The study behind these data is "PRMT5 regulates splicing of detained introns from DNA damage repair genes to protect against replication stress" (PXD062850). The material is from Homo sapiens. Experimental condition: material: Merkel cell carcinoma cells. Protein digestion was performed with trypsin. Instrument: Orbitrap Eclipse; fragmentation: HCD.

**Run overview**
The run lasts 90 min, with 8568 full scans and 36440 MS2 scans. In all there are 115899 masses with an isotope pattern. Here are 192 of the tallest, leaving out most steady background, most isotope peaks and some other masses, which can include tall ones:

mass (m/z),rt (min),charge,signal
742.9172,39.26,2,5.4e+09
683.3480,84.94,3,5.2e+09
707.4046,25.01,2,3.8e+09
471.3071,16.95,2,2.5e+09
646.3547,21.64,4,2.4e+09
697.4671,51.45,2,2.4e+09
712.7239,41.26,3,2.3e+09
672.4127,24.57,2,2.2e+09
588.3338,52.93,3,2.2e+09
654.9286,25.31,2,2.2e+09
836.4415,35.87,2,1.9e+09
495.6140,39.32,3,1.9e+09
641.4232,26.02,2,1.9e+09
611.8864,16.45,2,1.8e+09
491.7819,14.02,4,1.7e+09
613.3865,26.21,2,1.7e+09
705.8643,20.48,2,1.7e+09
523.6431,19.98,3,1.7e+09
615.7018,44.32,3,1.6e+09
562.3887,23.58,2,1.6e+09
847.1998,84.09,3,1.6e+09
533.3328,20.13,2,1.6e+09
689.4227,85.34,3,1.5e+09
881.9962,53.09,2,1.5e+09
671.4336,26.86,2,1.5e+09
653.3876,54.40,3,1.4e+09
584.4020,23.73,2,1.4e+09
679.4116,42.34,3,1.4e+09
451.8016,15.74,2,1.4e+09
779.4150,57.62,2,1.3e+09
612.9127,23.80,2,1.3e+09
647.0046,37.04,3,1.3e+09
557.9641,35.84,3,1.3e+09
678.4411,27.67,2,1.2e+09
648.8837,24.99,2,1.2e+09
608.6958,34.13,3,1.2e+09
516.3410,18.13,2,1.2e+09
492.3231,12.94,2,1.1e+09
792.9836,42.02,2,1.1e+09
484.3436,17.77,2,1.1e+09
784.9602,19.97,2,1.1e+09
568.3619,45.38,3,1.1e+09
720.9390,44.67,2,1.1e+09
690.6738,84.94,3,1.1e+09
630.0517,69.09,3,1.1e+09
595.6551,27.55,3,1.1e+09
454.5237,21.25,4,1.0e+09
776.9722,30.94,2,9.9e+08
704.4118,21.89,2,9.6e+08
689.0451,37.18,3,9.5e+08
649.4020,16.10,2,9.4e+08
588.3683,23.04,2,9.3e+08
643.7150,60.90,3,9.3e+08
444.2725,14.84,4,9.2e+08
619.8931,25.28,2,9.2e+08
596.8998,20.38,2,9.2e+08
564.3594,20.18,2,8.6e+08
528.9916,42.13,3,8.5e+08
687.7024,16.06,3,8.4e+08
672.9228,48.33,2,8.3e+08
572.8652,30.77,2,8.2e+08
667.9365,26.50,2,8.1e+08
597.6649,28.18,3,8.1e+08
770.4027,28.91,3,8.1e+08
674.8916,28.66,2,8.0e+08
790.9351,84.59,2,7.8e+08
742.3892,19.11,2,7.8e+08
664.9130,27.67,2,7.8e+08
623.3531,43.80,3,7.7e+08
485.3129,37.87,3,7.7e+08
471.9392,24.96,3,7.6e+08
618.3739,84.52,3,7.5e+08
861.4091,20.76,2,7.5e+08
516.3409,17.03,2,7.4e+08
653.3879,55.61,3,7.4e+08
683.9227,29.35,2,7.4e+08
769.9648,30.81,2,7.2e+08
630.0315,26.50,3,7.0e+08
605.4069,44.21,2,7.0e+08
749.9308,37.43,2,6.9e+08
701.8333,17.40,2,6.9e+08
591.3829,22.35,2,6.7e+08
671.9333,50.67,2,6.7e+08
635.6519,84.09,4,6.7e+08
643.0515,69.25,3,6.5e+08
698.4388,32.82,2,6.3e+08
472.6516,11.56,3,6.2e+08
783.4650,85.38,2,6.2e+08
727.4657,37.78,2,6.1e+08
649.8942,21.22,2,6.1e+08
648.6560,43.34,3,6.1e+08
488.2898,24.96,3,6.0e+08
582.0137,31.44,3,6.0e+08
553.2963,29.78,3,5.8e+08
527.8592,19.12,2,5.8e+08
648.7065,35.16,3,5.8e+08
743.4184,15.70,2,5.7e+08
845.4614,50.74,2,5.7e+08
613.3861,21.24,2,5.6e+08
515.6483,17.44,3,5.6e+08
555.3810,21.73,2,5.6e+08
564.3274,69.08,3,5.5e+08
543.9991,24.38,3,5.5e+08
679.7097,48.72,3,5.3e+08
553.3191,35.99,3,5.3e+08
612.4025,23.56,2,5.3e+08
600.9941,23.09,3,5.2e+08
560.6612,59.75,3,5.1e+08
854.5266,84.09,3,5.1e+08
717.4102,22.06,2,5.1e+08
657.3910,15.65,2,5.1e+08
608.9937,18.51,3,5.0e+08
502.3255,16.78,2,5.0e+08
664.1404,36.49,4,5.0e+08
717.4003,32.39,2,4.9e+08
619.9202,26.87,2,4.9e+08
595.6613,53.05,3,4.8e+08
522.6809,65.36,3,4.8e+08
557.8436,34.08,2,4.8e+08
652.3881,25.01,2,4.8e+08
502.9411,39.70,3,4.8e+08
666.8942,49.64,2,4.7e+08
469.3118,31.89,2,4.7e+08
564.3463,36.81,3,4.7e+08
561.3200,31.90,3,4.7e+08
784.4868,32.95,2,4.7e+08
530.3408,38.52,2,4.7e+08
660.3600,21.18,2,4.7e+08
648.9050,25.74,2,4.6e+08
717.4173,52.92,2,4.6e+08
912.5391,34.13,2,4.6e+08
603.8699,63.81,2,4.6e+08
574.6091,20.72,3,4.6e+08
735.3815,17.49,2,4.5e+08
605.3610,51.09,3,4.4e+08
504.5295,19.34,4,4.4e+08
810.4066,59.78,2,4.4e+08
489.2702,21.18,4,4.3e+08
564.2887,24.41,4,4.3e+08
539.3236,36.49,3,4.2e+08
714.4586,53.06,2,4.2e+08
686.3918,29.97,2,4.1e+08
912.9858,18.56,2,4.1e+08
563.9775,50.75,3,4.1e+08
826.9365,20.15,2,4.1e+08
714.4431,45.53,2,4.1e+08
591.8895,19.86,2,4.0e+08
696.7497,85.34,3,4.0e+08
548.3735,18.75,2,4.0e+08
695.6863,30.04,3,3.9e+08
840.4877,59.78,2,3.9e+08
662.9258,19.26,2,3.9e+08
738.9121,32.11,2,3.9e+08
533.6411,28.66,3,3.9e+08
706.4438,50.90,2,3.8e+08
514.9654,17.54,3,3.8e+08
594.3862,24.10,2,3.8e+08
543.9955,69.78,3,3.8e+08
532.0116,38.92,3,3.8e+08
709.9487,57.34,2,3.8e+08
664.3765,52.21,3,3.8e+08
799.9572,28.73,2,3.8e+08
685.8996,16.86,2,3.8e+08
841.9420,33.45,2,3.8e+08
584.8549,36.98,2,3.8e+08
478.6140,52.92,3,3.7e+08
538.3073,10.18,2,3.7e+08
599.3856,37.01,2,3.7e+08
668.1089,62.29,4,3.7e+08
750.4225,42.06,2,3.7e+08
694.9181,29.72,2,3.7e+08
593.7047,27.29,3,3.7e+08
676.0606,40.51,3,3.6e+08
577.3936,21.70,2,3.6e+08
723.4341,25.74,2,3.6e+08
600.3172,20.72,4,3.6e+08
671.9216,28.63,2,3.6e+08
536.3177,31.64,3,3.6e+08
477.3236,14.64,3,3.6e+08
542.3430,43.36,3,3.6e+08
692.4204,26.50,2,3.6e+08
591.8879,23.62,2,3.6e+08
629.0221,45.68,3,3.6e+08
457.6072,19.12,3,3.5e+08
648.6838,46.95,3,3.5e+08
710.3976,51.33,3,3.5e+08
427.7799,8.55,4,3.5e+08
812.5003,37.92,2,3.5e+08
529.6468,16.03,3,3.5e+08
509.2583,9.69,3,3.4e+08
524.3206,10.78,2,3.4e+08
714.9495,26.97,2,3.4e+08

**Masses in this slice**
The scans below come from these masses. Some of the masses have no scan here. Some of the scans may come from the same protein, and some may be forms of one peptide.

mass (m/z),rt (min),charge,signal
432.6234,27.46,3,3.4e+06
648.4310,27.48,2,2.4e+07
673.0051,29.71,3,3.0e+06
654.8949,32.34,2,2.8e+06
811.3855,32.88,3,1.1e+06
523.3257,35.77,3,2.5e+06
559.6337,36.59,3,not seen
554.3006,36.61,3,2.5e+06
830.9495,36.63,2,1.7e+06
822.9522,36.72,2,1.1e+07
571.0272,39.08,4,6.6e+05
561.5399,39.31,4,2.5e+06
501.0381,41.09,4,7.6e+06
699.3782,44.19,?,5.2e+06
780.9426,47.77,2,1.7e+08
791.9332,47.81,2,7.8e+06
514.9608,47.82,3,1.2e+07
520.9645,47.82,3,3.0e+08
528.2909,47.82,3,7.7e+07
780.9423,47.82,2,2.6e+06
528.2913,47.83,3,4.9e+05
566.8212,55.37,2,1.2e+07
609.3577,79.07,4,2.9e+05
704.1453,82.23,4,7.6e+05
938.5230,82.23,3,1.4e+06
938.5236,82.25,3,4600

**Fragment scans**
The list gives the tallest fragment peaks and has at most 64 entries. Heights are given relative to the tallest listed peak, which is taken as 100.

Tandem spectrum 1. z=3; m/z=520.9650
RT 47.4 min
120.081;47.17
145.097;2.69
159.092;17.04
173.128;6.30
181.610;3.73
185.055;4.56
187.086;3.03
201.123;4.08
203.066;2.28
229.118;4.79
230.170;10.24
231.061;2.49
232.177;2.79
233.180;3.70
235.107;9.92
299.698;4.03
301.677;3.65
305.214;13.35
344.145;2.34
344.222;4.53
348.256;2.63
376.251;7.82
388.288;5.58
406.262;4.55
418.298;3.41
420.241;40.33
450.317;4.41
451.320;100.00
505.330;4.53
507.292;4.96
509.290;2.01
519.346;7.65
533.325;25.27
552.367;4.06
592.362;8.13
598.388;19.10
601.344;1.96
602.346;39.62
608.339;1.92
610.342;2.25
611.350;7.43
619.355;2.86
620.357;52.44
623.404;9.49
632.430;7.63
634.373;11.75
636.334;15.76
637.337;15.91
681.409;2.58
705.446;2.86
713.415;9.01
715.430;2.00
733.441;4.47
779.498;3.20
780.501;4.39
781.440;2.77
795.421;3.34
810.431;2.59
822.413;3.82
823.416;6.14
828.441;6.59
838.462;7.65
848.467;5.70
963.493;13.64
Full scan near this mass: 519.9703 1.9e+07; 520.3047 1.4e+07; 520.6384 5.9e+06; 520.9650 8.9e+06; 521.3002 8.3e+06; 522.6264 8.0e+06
Matched peaks:
451.320: y1+
620.357: b3+
120.081: imm. F
420.241: b1+
602.346: b3-H2O+
533.325: b2+
598.388: y2+
963.493: b6+
305.214: whole tag
713.415: y3+
592.362: a3+
828.441: y4+
173.128: LS-CO internal
848.467: b5+
229.118: LD internal
505.330: a2+
733.441: b4+
201.123: LS internal
299.698: y2++
705.446: a4+
810.431: y4-H2O+
231.061: DD internal
344.145: LDD internal
203.066: DD-CO internal
715.430: b4-H2O+
Match: [+304.2071]-DLSLDDFK[+304.2071] [99%]
Source protein: Thioredoxin-dependent peroxide reductase, mitochondrial (PRDX3, P30048)

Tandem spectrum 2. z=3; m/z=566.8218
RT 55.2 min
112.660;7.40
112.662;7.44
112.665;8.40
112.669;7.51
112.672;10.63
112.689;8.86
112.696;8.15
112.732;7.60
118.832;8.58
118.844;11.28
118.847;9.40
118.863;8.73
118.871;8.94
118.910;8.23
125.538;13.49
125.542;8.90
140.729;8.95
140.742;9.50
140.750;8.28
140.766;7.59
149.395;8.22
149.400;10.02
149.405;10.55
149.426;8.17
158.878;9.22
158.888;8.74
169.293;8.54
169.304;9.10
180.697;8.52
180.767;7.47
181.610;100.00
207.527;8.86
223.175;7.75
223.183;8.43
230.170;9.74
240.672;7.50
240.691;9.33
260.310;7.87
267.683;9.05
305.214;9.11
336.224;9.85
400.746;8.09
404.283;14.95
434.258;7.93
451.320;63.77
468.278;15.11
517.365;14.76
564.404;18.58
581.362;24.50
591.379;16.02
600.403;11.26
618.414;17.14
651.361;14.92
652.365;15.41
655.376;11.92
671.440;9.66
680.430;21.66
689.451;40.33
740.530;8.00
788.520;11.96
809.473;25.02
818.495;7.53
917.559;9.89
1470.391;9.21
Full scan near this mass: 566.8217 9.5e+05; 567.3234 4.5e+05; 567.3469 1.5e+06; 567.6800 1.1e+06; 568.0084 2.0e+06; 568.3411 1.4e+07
Matched peaks: no ion series assigned
Match: no confident match

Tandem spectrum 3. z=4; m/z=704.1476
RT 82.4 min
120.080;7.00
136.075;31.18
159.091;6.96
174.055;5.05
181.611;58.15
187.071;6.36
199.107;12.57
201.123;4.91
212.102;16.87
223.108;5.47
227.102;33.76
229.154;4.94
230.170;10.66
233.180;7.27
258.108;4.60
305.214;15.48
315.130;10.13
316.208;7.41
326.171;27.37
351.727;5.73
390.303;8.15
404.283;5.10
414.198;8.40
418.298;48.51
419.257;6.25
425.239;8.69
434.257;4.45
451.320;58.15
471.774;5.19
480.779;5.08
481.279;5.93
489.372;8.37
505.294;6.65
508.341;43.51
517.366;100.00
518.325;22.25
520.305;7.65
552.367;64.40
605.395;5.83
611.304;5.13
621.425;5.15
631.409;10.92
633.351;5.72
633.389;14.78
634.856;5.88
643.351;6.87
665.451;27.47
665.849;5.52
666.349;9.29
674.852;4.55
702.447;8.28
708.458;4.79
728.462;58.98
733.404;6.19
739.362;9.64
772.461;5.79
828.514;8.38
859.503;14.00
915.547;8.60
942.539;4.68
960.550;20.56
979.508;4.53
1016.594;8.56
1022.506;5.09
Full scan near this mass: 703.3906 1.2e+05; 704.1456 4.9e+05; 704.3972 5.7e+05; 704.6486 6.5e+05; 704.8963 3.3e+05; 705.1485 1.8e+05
Matched peaks:
517.366: b2+
552.367: y2+
728.462: b4+
451.320: y1+
418.298: b1+
227.102: PE internal
136.075: imm. Y
665.451: y3+
326.171: PEV internal
960.550: b6+
212.102: PN internal
305.214: whole tag
859.503: b5+
199.107: TP internal
315.130: GEQ internal
425.239: PEVV internal
915.547: y5+
1016.594: y6+
414.198: VGEQ internal
828.514: y4+
489.372: a2+
390.303: a1+
187.071: GE internal
611.304: PEVVGE internal
201.123: VT internal
942.539: b6-H2O+
258.108: EQ internal
Match: [+304.2071]-LVPNMTPEVVGEQVTSYLTK[+304.2071] [99%]
Source protein: Cytosolic non-specific dipeptidase (CNDP2, Q96KP4)

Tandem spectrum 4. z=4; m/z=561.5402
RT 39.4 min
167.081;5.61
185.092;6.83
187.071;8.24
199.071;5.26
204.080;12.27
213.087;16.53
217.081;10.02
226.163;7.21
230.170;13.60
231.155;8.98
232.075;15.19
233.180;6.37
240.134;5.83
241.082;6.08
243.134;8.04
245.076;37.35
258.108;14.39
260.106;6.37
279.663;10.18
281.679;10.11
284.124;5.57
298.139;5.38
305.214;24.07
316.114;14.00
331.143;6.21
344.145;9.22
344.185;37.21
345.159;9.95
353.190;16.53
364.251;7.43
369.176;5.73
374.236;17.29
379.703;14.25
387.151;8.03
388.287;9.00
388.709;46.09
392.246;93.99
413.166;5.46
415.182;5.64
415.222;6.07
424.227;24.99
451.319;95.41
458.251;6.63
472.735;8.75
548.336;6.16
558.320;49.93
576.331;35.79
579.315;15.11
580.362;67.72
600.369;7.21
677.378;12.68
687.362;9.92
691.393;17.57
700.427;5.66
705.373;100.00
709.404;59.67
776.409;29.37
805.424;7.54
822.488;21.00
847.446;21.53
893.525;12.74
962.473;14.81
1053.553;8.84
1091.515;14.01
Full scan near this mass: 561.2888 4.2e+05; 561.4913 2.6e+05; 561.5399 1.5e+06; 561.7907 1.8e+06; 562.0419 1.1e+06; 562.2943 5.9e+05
Matched peaks:
705.373: b4+
451.319: y1+
392.246: b1+
580.362: y2+
709.404: y3+
558.320: b3-H2O+
245.076: DE internal
576.331: b3+
776.409: b5+
305.214: whole tag
847.446: b6+
822.488: y4+
691.393: y3-H2O+
232.075: C[+57.0215]A internal
962.473: b7+
258.108: AAD internal
1091.515: b8+
316.114: ADE internal
893.525: y5+
677.378: a4+
204.080: C[+57.0215]A-CO internal
281.679: y2-H2O++
217.081: SE internal
345.159: C[+57.0215]AL internal
687.362: b4-H2O+
344.145: DEV internal
1053.553: y6+
187.071: AD internal
243.134: LE internal
387.151: EAAD internal
364.251: a1+
226.163: y1++
185.092: PS internal
260.106: VC[+57.0215] internal
331.143: VC[+57.0215]A internal
548.336: a3+
415.182: ADEV internal
167.081: PS-H2O internal
199.071: SE-H2O internal
Match: [+304.2071]-SPSEAADEVC[+57.0215]ALEEK[+304.2071] [99%]
Source protein: Ran-binding protein 3 (RANBP3, Q9H6Z4)

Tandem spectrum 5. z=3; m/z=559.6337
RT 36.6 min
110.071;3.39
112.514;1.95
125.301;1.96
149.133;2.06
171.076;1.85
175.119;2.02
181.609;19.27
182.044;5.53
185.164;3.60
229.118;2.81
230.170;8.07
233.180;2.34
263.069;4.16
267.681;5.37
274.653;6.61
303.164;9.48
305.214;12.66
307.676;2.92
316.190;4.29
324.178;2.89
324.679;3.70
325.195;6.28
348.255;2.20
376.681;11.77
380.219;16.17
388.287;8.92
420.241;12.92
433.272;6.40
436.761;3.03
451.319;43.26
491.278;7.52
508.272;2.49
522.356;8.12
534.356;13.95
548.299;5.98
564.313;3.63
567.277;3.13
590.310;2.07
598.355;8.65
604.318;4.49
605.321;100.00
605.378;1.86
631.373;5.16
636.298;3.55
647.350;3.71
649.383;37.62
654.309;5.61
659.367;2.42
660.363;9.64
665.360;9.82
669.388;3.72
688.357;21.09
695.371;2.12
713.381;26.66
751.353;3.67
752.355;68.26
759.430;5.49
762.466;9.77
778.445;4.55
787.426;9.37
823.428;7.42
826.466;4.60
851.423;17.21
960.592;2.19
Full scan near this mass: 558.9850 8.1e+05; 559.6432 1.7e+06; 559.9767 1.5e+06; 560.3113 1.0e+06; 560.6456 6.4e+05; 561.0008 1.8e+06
Matched peaks:
605.321: b4+
752.355: b5+
451.319: y1+
649.383: y3-CH4SO+
713.381: y3+
688.357: b5-CH4SO+
851.423: b6+
534.356: y2-CH4SO+
420.241: b1+
305.214: whole tag
762.466: y4-CH4SO+
787.426: b6-CH4SO+
598.355: y2+
491.278: b2+
823.428: a6+
548.299: b3+
826.466: y4+
263.069: DM[+15.9949] internal
229.118: ID internal
695.371: y3-H2O+
Match: [+304.2071]-DAGGM[+15.9949]VIDM[+15.9949]K[+304.2071] [99%]
Source protein: Nuclear pore complex protein Nup214 (NUP214, P35658)

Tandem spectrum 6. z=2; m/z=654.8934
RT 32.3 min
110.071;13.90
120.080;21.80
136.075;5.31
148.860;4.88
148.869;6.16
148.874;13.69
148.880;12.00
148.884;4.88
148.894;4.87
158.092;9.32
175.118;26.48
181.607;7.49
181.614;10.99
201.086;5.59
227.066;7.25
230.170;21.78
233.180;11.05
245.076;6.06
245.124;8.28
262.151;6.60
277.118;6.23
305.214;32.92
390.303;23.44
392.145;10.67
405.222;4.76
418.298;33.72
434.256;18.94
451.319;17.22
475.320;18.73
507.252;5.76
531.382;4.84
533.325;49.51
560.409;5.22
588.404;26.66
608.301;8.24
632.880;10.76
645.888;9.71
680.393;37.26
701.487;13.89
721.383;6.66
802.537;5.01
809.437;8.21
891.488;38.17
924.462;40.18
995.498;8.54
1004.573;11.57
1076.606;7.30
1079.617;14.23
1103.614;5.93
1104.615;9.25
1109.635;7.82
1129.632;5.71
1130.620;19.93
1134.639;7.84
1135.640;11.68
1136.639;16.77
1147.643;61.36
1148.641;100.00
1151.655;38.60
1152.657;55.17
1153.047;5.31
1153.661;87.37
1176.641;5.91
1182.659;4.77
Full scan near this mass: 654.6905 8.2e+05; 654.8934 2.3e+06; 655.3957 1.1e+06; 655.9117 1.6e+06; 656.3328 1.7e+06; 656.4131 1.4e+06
Matched peaks:
891.488: y9+
418.298: b1+
305.214: whole tag
588.404: b3+
175.118: y1+
390.303: a1+
475.320: b2+
701.487: b4+
645.888: precursor-H2O++
158.092: y1-NH3+
245.124: y2-NH3+
608.301: y6+
721.383: y7+
262.151: y2+
507.252: y5+
560.409: a3+
802.537: b5+
Match: [+304.2071]-IGLLTSGTSR [99%]
Source protein: NHS-like protein 2 (NHSL2, Q5HYW2)

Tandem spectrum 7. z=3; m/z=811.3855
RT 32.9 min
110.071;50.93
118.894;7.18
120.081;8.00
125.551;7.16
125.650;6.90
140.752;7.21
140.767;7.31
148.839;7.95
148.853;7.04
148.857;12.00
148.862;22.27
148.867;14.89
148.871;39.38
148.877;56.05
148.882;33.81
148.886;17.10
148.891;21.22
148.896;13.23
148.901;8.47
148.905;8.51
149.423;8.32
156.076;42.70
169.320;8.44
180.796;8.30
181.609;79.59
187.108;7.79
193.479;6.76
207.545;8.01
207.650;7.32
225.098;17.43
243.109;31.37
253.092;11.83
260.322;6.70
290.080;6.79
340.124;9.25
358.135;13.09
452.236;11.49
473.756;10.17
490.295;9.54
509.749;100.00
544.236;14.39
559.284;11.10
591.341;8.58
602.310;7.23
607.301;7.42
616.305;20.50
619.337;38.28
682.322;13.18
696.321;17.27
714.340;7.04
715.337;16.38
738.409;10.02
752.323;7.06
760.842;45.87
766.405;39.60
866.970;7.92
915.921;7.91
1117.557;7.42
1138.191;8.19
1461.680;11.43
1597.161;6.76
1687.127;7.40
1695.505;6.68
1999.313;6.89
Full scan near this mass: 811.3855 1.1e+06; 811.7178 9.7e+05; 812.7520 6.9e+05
Matched peaks:
509.749: b6++
110.071: imm. H
760.842: b10++
156.076: y1+
766.405: b4+
619.337: b3+
243.109: y2+
616.305: b8++
225.098: y2-H2O+
696.321: b9++
544.236: y5+
358.135: y3+
253.092: HD internal
452.236: b5++
559.284: b7++
738.409: a4+
490.295: b2+
340.124: y3-H2O+
591.341: a3+
120.081: imm. F
187.108: VS internal
607.301: b8-H2O++
1117.557: b7+
602.310: b3-NH3+
752.323: b10-NH3++
714.340: y7+
290.080: C[+57.0215]E internal
Match: [+304.2071]-ANEFHDVNC[+57.0215]EVVAVSVDSH [99%]
Source protein: Thioredoxin-dependent peroxide reductase, mitochondrial (PRDX3, P30048)

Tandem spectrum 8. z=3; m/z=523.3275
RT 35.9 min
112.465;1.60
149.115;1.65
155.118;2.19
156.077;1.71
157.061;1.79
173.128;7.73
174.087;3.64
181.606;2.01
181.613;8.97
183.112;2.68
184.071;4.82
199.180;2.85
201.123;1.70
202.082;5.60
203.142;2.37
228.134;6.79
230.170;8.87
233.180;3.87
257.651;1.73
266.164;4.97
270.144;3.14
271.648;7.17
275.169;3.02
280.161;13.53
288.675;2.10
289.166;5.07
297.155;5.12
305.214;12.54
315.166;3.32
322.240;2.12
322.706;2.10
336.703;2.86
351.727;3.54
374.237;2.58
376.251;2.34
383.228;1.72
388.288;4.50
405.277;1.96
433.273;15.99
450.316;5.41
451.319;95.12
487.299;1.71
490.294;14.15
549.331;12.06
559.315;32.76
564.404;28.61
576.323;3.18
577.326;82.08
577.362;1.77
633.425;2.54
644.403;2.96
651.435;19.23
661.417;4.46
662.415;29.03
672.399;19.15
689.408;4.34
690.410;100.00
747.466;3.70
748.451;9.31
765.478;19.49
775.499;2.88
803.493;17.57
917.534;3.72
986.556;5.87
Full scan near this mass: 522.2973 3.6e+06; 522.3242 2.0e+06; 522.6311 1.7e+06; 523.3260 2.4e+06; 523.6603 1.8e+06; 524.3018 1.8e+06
Matched peaks:
690.410: b4+
451.319: y1+
577.326: b3+
559.315: b3-H2O+
662.415: a4+
564.404: y2+
765.478: y4+
651.435: y3+
672.399: b4-H2O+
803.493: b5+
433.273: b1+
490.294: b2+
305.214: whole tag
549.331: a3+
748.451: y4-NH3+
173.128: SL-CO internal
228.134: IN internal
986.556: b7-H2O+
202.082: NS internal
297.155: INS-H2O internal
184.071: NS-H2O internal
917.534: b6+
747.466: y4-H2O+
174.087: NS-CO internal
315.166: INS internal
775.499: a5+
183.112: SL-H2O internal
374.237: y4-H2O++
633.425: y3-H2O+
405.277: a1+
201.123: SL internal
Match: [+304.2071]-QGSLINSLK[+304.2071] [99%]
Source protein: Nuclear pore complex protein Nup214 (NUP214, P35658)

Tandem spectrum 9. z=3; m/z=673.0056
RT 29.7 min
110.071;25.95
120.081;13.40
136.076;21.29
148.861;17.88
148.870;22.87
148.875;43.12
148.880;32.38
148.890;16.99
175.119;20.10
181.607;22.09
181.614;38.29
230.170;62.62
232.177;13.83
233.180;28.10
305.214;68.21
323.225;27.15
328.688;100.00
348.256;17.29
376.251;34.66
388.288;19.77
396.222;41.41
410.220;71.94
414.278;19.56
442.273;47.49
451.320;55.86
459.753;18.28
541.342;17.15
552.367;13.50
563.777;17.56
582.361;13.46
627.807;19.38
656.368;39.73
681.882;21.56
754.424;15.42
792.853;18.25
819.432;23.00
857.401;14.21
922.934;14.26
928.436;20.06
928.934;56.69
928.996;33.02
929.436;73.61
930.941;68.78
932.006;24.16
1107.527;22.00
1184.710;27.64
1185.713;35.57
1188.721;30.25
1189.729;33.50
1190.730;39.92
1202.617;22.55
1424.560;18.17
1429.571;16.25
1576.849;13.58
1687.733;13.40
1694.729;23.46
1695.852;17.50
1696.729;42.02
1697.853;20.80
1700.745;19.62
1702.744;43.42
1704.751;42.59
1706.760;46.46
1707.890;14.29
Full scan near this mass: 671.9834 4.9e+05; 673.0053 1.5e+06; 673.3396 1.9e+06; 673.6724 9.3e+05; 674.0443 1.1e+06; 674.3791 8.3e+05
Matched peaks:
305.214: whole tag
451.320: y1+
376.251: b1+
1107.527: y7+
348.256: a1+
582.361: y2+
120.081: imm. F
Match: [+304.2071]-AC[+57.0215]FQVGTSEEMK[+304.2071] with a sodium ion in place of a proton (+21.982 Da); the site is not settled [30%]
Source protein: Nuclear pore complex protein Nup214 (NUP214, P35658), if the peptide is right

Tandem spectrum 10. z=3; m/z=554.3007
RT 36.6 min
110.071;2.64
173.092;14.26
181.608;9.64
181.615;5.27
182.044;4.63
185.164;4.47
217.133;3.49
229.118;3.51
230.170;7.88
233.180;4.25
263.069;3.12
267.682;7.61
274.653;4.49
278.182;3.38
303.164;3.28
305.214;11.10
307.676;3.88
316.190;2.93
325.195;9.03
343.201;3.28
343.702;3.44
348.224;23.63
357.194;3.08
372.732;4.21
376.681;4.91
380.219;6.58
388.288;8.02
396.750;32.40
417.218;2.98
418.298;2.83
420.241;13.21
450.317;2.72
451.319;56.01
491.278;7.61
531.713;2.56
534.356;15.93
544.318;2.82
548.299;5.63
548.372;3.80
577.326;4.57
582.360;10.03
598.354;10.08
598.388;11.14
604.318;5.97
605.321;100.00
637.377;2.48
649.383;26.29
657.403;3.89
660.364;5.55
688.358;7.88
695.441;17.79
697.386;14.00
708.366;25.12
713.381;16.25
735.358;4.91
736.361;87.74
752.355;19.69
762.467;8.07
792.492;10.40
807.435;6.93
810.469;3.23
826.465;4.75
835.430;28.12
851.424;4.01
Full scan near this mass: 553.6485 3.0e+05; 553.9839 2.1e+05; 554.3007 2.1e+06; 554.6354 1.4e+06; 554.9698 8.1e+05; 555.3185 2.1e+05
Against scan 5, this peptide measures about 16.00 Da lighter. Recurring here: that scan's b1+, b2+, b3+, b4+, y1+, y2+, y3+ and y4+. Moved by the same mass: scan 5's b5+ to 736.361, b6+ to 835.430.
Matched peaks:
605.321: b4+
736.361: b5+
451.319: y1+
835.430: b6+
649.383: y3-CH4SO+
708.366: a5+
713.381: y3+
534.356: y2-CH4SO+
420.241: b1+
305.214: whole tag
598.354: y2+
325.195: y3-CH4SO++
762.467: y4-CH4SO+
491.278: b2+
807.435: a6+
548.299: b3+
826.465: y4+
577.326: a4+
229.118: ID internal
263.069: DM[+15.9949] internal
357.194: y3++
Match: [+304.2071]-DAGGMVIDM[+15.9949]K[+304.2071] [90%]; [+304.2071]-DAGGM[+15.9949]VIDMK[+304.2071] [10%]
These differ only in where the modification sits.
Source protein: Nuclear pore complex protein Nup214 (NUP214, P35658)

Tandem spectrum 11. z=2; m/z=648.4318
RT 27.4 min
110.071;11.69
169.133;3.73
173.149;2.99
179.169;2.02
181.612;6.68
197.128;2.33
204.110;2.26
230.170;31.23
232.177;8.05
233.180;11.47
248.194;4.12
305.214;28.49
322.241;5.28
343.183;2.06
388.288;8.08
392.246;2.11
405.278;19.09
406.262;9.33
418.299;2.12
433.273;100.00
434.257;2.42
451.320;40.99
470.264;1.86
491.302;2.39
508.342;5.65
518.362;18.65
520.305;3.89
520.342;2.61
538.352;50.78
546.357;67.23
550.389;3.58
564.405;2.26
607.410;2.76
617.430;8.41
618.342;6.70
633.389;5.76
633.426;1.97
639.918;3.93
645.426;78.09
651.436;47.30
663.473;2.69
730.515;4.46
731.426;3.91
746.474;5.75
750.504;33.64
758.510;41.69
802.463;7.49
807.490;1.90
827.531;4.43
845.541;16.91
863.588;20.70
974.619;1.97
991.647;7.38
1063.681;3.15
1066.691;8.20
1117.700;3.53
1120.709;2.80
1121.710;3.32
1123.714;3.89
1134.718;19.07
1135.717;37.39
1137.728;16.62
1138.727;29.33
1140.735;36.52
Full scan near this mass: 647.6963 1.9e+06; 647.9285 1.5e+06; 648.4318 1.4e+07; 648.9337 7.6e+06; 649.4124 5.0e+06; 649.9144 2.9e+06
Matched peaks:
433.273: b2+
645.426: b4+
546.357: b3+
538.352: y2+
651.436: y3+
758.510: b5+
451.320: y1+
750.504: y4+
305.214: whole tag
863.588: y5+
405.278: a2+
518.362: a3+
845.541: b6+
617.430: a4+
730.515: a5+
827.531: b6-H2O+
639.918: precursor-NH3++
520.342: y2-H2O+
633.426: y3-H2O+
Match: [+304.2071]-GAIVLSK[+304.2071] [95%]
Source protein: Myocilin (MYOC, Q99972)

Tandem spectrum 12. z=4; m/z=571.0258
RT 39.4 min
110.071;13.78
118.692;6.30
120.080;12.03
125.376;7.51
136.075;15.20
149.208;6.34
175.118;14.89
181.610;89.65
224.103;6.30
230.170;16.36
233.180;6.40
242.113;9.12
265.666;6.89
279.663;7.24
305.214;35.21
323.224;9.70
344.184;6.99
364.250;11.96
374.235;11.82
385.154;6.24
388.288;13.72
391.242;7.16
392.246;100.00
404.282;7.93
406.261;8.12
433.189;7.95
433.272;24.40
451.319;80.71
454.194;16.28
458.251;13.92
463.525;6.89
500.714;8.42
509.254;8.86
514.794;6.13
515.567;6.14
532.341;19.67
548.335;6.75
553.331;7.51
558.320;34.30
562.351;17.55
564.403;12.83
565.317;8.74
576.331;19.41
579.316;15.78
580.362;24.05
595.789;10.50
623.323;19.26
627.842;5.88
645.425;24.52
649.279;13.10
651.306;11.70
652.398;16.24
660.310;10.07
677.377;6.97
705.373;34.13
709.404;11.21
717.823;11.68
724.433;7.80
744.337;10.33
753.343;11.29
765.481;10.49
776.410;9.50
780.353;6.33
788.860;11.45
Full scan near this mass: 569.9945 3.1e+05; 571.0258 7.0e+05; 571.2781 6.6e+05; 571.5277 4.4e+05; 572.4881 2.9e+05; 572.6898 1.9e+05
Relative to scan 4, this peptide measures about 37.94 Da heavier. Recurring here: that scan's b1+, b3+, b4+, b5+, y1+ and y2+.
Matched peaks:
392.246: b1+
451.319: y1+
305.214: whole tag
558.320: b3-H2O+
705.373: b4+
580.362: y2+
576.331: b3+
562.351: y2-H2O+
364.250: a1+
651.306: y8-H2O++
717.823: y9++
788.860: y11++
753.343: y10++
595.789: y7++
744.337: y10-H2O++
660.310: y8++
776.410: b5+
677.377: a4+
548.335: a3+
780.353: y11-NH3++
Match: [+304.2071]-SPSEAADEVC[+57.0215]ALEEK[+304.2071] with a calcium ion in place of two protons (+37.947 Da); the site is not settled [90%]
Source protein: Ran-binding protein 3 (RANBP3, Q9H6Z4)

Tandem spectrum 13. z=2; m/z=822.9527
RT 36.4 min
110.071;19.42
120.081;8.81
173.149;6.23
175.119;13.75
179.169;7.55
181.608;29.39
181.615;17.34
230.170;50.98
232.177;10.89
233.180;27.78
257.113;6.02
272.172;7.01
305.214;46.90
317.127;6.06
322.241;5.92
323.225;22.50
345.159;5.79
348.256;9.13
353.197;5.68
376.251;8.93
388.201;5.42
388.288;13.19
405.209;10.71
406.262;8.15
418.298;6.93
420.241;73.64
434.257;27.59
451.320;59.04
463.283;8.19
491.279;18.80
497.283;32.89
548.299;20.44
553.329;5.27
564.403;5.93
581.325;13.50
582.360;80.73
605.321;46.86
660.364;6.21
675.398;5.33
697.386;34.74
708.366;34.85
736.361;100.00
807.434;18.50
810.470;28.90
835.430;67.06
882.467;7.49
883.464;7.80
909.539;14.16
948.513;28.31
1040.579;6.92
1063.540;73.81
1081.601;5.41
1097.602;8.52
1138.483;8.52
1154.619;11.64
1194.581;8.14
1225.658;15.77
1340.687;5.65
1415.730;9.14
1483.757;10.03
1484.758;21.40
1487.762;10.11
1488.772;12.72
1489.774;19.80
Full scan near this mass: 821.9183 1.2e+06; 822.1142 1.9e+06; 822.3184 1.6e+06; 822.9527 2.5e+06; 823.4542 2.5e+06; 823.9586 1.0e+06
Relative to scan 10, this peptide measures about 15.99 Da lighter. The peaks in common include that scan's b1+, b2+, b3+, b4+, b5+, b6+ and y1+. Shifted by that mass: that scan's y2+ to 582.360, y3+ to 697.386, y4+ to 810.470.
Matched peaks:
736.361: b5+
582.360: y2+
1063.540: b8+
420.241: b1+
835.430: b6+
451.320: y1+
305.214: whole tag
605.321: b4+
708.366: a5+
697.386: y3+
810.470: y4+
948.513: b7+
548.299: b3+
491.279: b2+
807.434: a6+
1225.658: y9+
909.539: y5+
1154.619: y8+
1097.602: y7+
463.283: a2+
1194.581: b9+
1040.579: y6+
317.127: AGGM internal
345.159: GGMV internal
Match: [+304.2071]-DAGGMVIDMK[+304.2071] [99%]
Source protein: Nuclear pore complex protein Nup214 (NUP214, P35658)

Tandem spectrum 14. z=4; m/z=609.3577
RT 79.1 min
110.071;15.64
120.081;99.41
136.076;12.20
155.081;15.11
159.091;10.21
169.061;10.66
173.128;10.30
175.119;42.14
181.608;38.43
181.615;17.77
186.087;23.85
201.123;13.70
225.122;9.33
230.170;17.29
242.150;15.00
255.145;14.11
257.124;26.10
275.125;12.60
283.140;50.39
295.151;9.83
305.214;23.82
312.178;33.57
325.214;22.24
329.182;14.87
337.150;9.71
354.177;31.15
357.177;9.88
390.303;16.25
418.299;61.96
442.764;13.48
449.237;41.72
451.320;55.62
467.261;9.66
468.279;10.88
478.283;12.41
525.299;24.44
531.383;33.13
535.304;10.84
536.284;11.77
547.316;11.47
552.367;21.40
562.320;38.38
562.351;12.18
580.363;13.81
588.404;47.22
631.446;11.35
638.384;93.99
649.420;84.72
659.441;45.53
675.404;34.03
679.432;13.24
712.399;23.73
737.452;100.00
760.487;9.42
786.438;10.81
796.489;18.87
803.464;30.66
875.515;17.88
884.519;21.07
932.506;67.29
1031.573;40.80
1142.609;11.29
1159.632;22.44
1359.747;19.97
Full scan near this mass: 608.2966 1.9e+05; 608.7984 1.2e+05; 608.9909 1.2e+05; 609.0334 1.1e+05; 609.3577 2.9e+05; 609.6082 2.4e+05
Matched peaks:
737.452: b4+
120.081: imm. F
638.384: b3+
649.420: y3+
451.320: y1+
257.124: AGGA internal
525.299: b2+
186.087: AGG internal
305.214: whole tag
325.214: y3++
552.367: y2+
884.519: b5+
796.489: y4+
329.182: ASGL internal
478.283: y16++++
136.076: imm. Y
468.279: b1+
Match: [+304.2071]-YGLVFAGGASGLQIFPTK[+304.2071] [99%]
Source protein: Nuclear pore complex protein Nup214 (NUP214, P35658)

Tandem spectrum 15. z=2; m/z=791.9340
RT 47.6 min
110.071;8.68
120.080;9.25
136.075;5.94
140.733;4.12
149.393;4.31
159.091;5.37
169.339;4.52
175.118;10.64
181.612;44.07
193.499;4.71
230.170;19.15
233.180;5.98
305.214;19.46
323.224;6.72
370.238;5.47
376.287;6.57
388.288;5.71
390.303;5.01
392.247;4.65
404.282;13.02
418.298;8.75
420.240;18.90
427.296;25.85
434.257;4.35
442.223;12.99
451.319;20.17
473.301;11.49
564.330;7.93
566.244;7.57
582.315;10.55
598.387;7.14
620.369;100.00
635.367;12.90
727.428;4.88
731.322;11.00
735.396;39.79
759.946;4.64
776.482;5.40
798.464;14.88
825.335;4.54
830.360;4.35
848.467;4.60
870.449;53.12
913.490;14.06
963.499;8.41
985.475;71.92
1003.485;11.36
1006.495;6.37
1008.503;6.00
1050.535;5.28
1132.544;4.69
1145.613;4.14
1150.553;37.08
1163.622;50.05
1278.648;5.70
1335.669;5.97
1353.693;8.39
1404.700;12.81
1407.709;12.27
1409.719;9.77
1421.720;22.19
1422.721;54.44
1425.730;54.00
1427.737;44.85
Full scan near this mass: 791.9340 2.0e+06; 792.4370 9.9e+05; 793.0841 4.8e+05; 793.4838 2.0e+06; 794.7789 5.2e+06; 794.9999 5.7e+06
Relative to scan 1, this peptide measures about 21.98 Da heavier. Recurring here: scan 1's b1+, b5+, y1+ and y2+. Moved by the same mass: that scan's b6+ to 985.475, y3+ to 735.396.
Matched peaks:
985.475: b6+
1163.622: y7+
735.396: y3+
451.319: y1+
305.214: whole tag
420.240: b1+
582.315: y7++
120.080: imm. F
963.499: y5+
598.387: y2+
1050.535: y6+
1132.544: b7+
392.247: a1+
848.467: b5+
1145.613: y7-H2O+
Match: [+304.2071]-DLSLDDFK[+304.2071] + a sodium ion in place of a proton (+21.982 Da) (site open) [90%]
Source protein: Thioredoxin-dependent peroxide reductase, mitochondrial (PRDX3, P30048)

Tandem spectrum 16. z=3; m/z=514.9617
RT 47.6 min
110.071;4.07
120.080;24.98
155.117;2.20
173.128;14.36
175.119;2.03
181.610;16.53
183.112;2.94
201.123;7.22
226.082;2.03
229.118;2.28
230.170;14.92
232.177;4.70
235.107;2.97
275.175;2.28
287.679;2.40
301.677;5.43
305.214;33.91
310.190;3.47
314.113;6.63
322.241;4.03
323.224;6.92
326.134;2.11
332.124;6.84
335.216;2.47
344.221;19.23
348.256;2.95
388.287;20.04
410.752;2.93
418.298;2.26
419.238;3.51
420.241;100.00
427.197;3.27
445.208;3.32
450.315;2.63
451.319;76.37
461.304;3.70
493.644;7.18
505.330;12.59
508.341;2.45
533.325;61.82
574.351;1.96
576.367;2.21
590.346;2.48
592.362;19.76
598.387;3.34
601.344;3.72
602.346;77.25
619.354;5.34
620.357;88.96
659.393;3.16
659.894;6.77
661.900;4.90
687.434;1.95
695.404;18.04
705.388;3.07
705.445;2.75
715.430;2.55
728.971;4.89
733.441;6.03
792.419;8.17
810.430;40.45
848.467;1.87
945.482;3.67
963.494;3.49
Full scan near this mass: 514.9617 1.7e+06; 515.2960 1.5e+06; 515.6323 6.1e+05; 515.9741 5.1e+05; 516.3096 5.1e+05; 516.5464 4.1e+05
Compared with scan 1, this peptide measures about 18.01 Da lighter. Recurring here: scan 1's b1+, b2+, b3+, b4+, b5+, y1+ and y2+. Shifted by that mass: that scan's b6+ to 945.482, y3+ to 695.404, y4+ to 810.430.
Matched peaks:
420.241: b1+
620.357: b3+
602.346: b3-H2O+
451.319: y1+
533.325: b2+
810.430: y4+
305.214: whole tag
120.080: imm. F
592.362: a3+
695.404: y3+
173.128: LS-CO internal
505.330: a2+
792.419: y4-H2O+
201.123: LS internal
733.441: b4+
945.482: b6+
598.387: y2+
183.112: LS-H2O internal
705.445: a4+
715.430: b4-H2O+
229.118: LD internal
326.134: LDD[-18.0106] internal
848.467: b5+
Match: [+304.2071]-DLSLDD[-18.0106]FK[+304.2071] [90%]
Source protein: Thioredoxin-dependent peroxide reductase, mitochondrial (PRDX3, P30048)

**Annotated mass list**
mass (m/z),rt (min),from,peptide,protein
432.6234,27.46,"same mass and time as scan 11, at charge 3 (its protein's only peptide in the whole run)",[+304.2071]-GAIVLSK[+304.2071],MYOC (rests on one peptide)
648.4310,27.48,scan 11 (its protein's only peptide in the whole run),[+304.2071]-GAIVLSK[+304.2071],MYOC (rests on one peptide)
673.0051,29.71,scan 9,[+304.2071]-AC[+57.0215]FQVGTSEEMK[+304.2071] with a sodium ion in place of a proton (+21.982 Da); the site is not settled (only a guess),"NUP214, if the peptide is right"
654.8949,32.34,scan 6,[+304.2071]-IGLLTSGTSR,NHSL2
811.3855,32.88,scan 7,[+304.2071]-ANEFHDVNC[+57.0215]EVVAVSVDSH,PRDX3
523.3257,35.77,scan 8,[+304.2071]-QGSLINSLK[+304.2071],NUP214
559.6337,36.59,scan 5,[+304.2071]-DAGGM[+15.9949]VIDM[+15.9949]K[+304.2071],NUP214
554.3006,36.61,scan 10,[+304.2071]-DAGGMVIDM[+15.9949]K[+304.2071] (site uncertain),NUP214
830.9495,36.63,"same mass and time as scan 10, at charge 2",[+304.2071]-DAGGMVIDM[+15.9949]K[+304.2071] (site uncertain),NUP214
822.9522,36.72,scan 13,[+304.2071]-DAGGMVIDMK[+304.2071],NUP214
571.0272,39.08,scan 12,"[+304.2071]-SPSEAADEVC[+57.0215]ALEEK[+304.2071] plus a calcium ion in place of two protons (+37.947 Da), site not determined",RANBP3
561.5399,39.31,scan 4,[+304.2071]-SPSEAADEVC[+57.0215]ALEEK[+304.2071],RANBP3
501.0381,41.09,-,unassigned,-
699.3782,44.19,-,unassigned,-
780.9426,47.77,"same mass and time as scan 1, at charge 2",[+304.2071]-DLSLDDFK[+304.2071],PRDX3
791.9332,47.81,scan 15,[+304.2071]-DLSLDDFK[+304.2071] + a sodium ion in place of a proton (+21.982 Da) (site open),PRDX3
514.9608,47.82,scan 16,[+304.2071]-DLSLDD[-18.0106]FK[+304.2071],PRDX3
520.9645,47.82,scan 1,[+304.2071]-DLSLDDFK[+304.2071],PRDX3
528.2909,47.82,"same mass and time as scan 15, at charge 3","[+304.2071]-DLSLDDFK[+304.2071] plus a sodium ion in place of a proton (+21.982 Da), site not determined",PRDX3
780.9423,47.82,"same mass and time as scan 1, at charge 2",[+304.2071]-DLSLDDFK[+304.2071],PRDX3
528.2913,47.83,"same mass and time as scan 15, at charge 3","[+304.2071]-DLSLDDFK[+304.2071] plus a sodium ion in place of a proton (+21.982 Da), site not determined",PRDX3
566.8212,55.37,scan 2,unassigned,-
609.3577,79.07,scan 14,[+304.2071]-YGLVFAGGASGLQIFPTK[+304.2071],NUP214
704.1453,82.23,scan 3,[+304.2071]-LVPNMTPEVVGEQVTSYLTK[+304.2071],CNDP2
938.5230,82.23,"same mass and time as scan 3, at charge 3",[+304.2071]-LVPNMTPEVVGEQVTSYLTK[+304.2071],CNDP2
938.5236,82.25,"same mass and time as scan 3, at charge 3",[+304.2071]-LVPNMTPEVVGEQVTSYLTK[+304.2071],CNDP2

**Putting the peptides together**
- Scans 1, 7, 15 and 16: 2 peptides of Thioredoxin-dependent peroxide reductase, mitochondrial (PRDX3, P30048). These scans cover residues 84-91 and 119-137 of its 256 residues.
- Scans 5, 8, 10, 13 and 14: 3 peptides of Nuclear pore complex protein Nup214 (NUP214, P35658). These scans cover residues 48-65, 147-156 and 1165-1173 of its 2090 residues. Scan 9 may belong here too.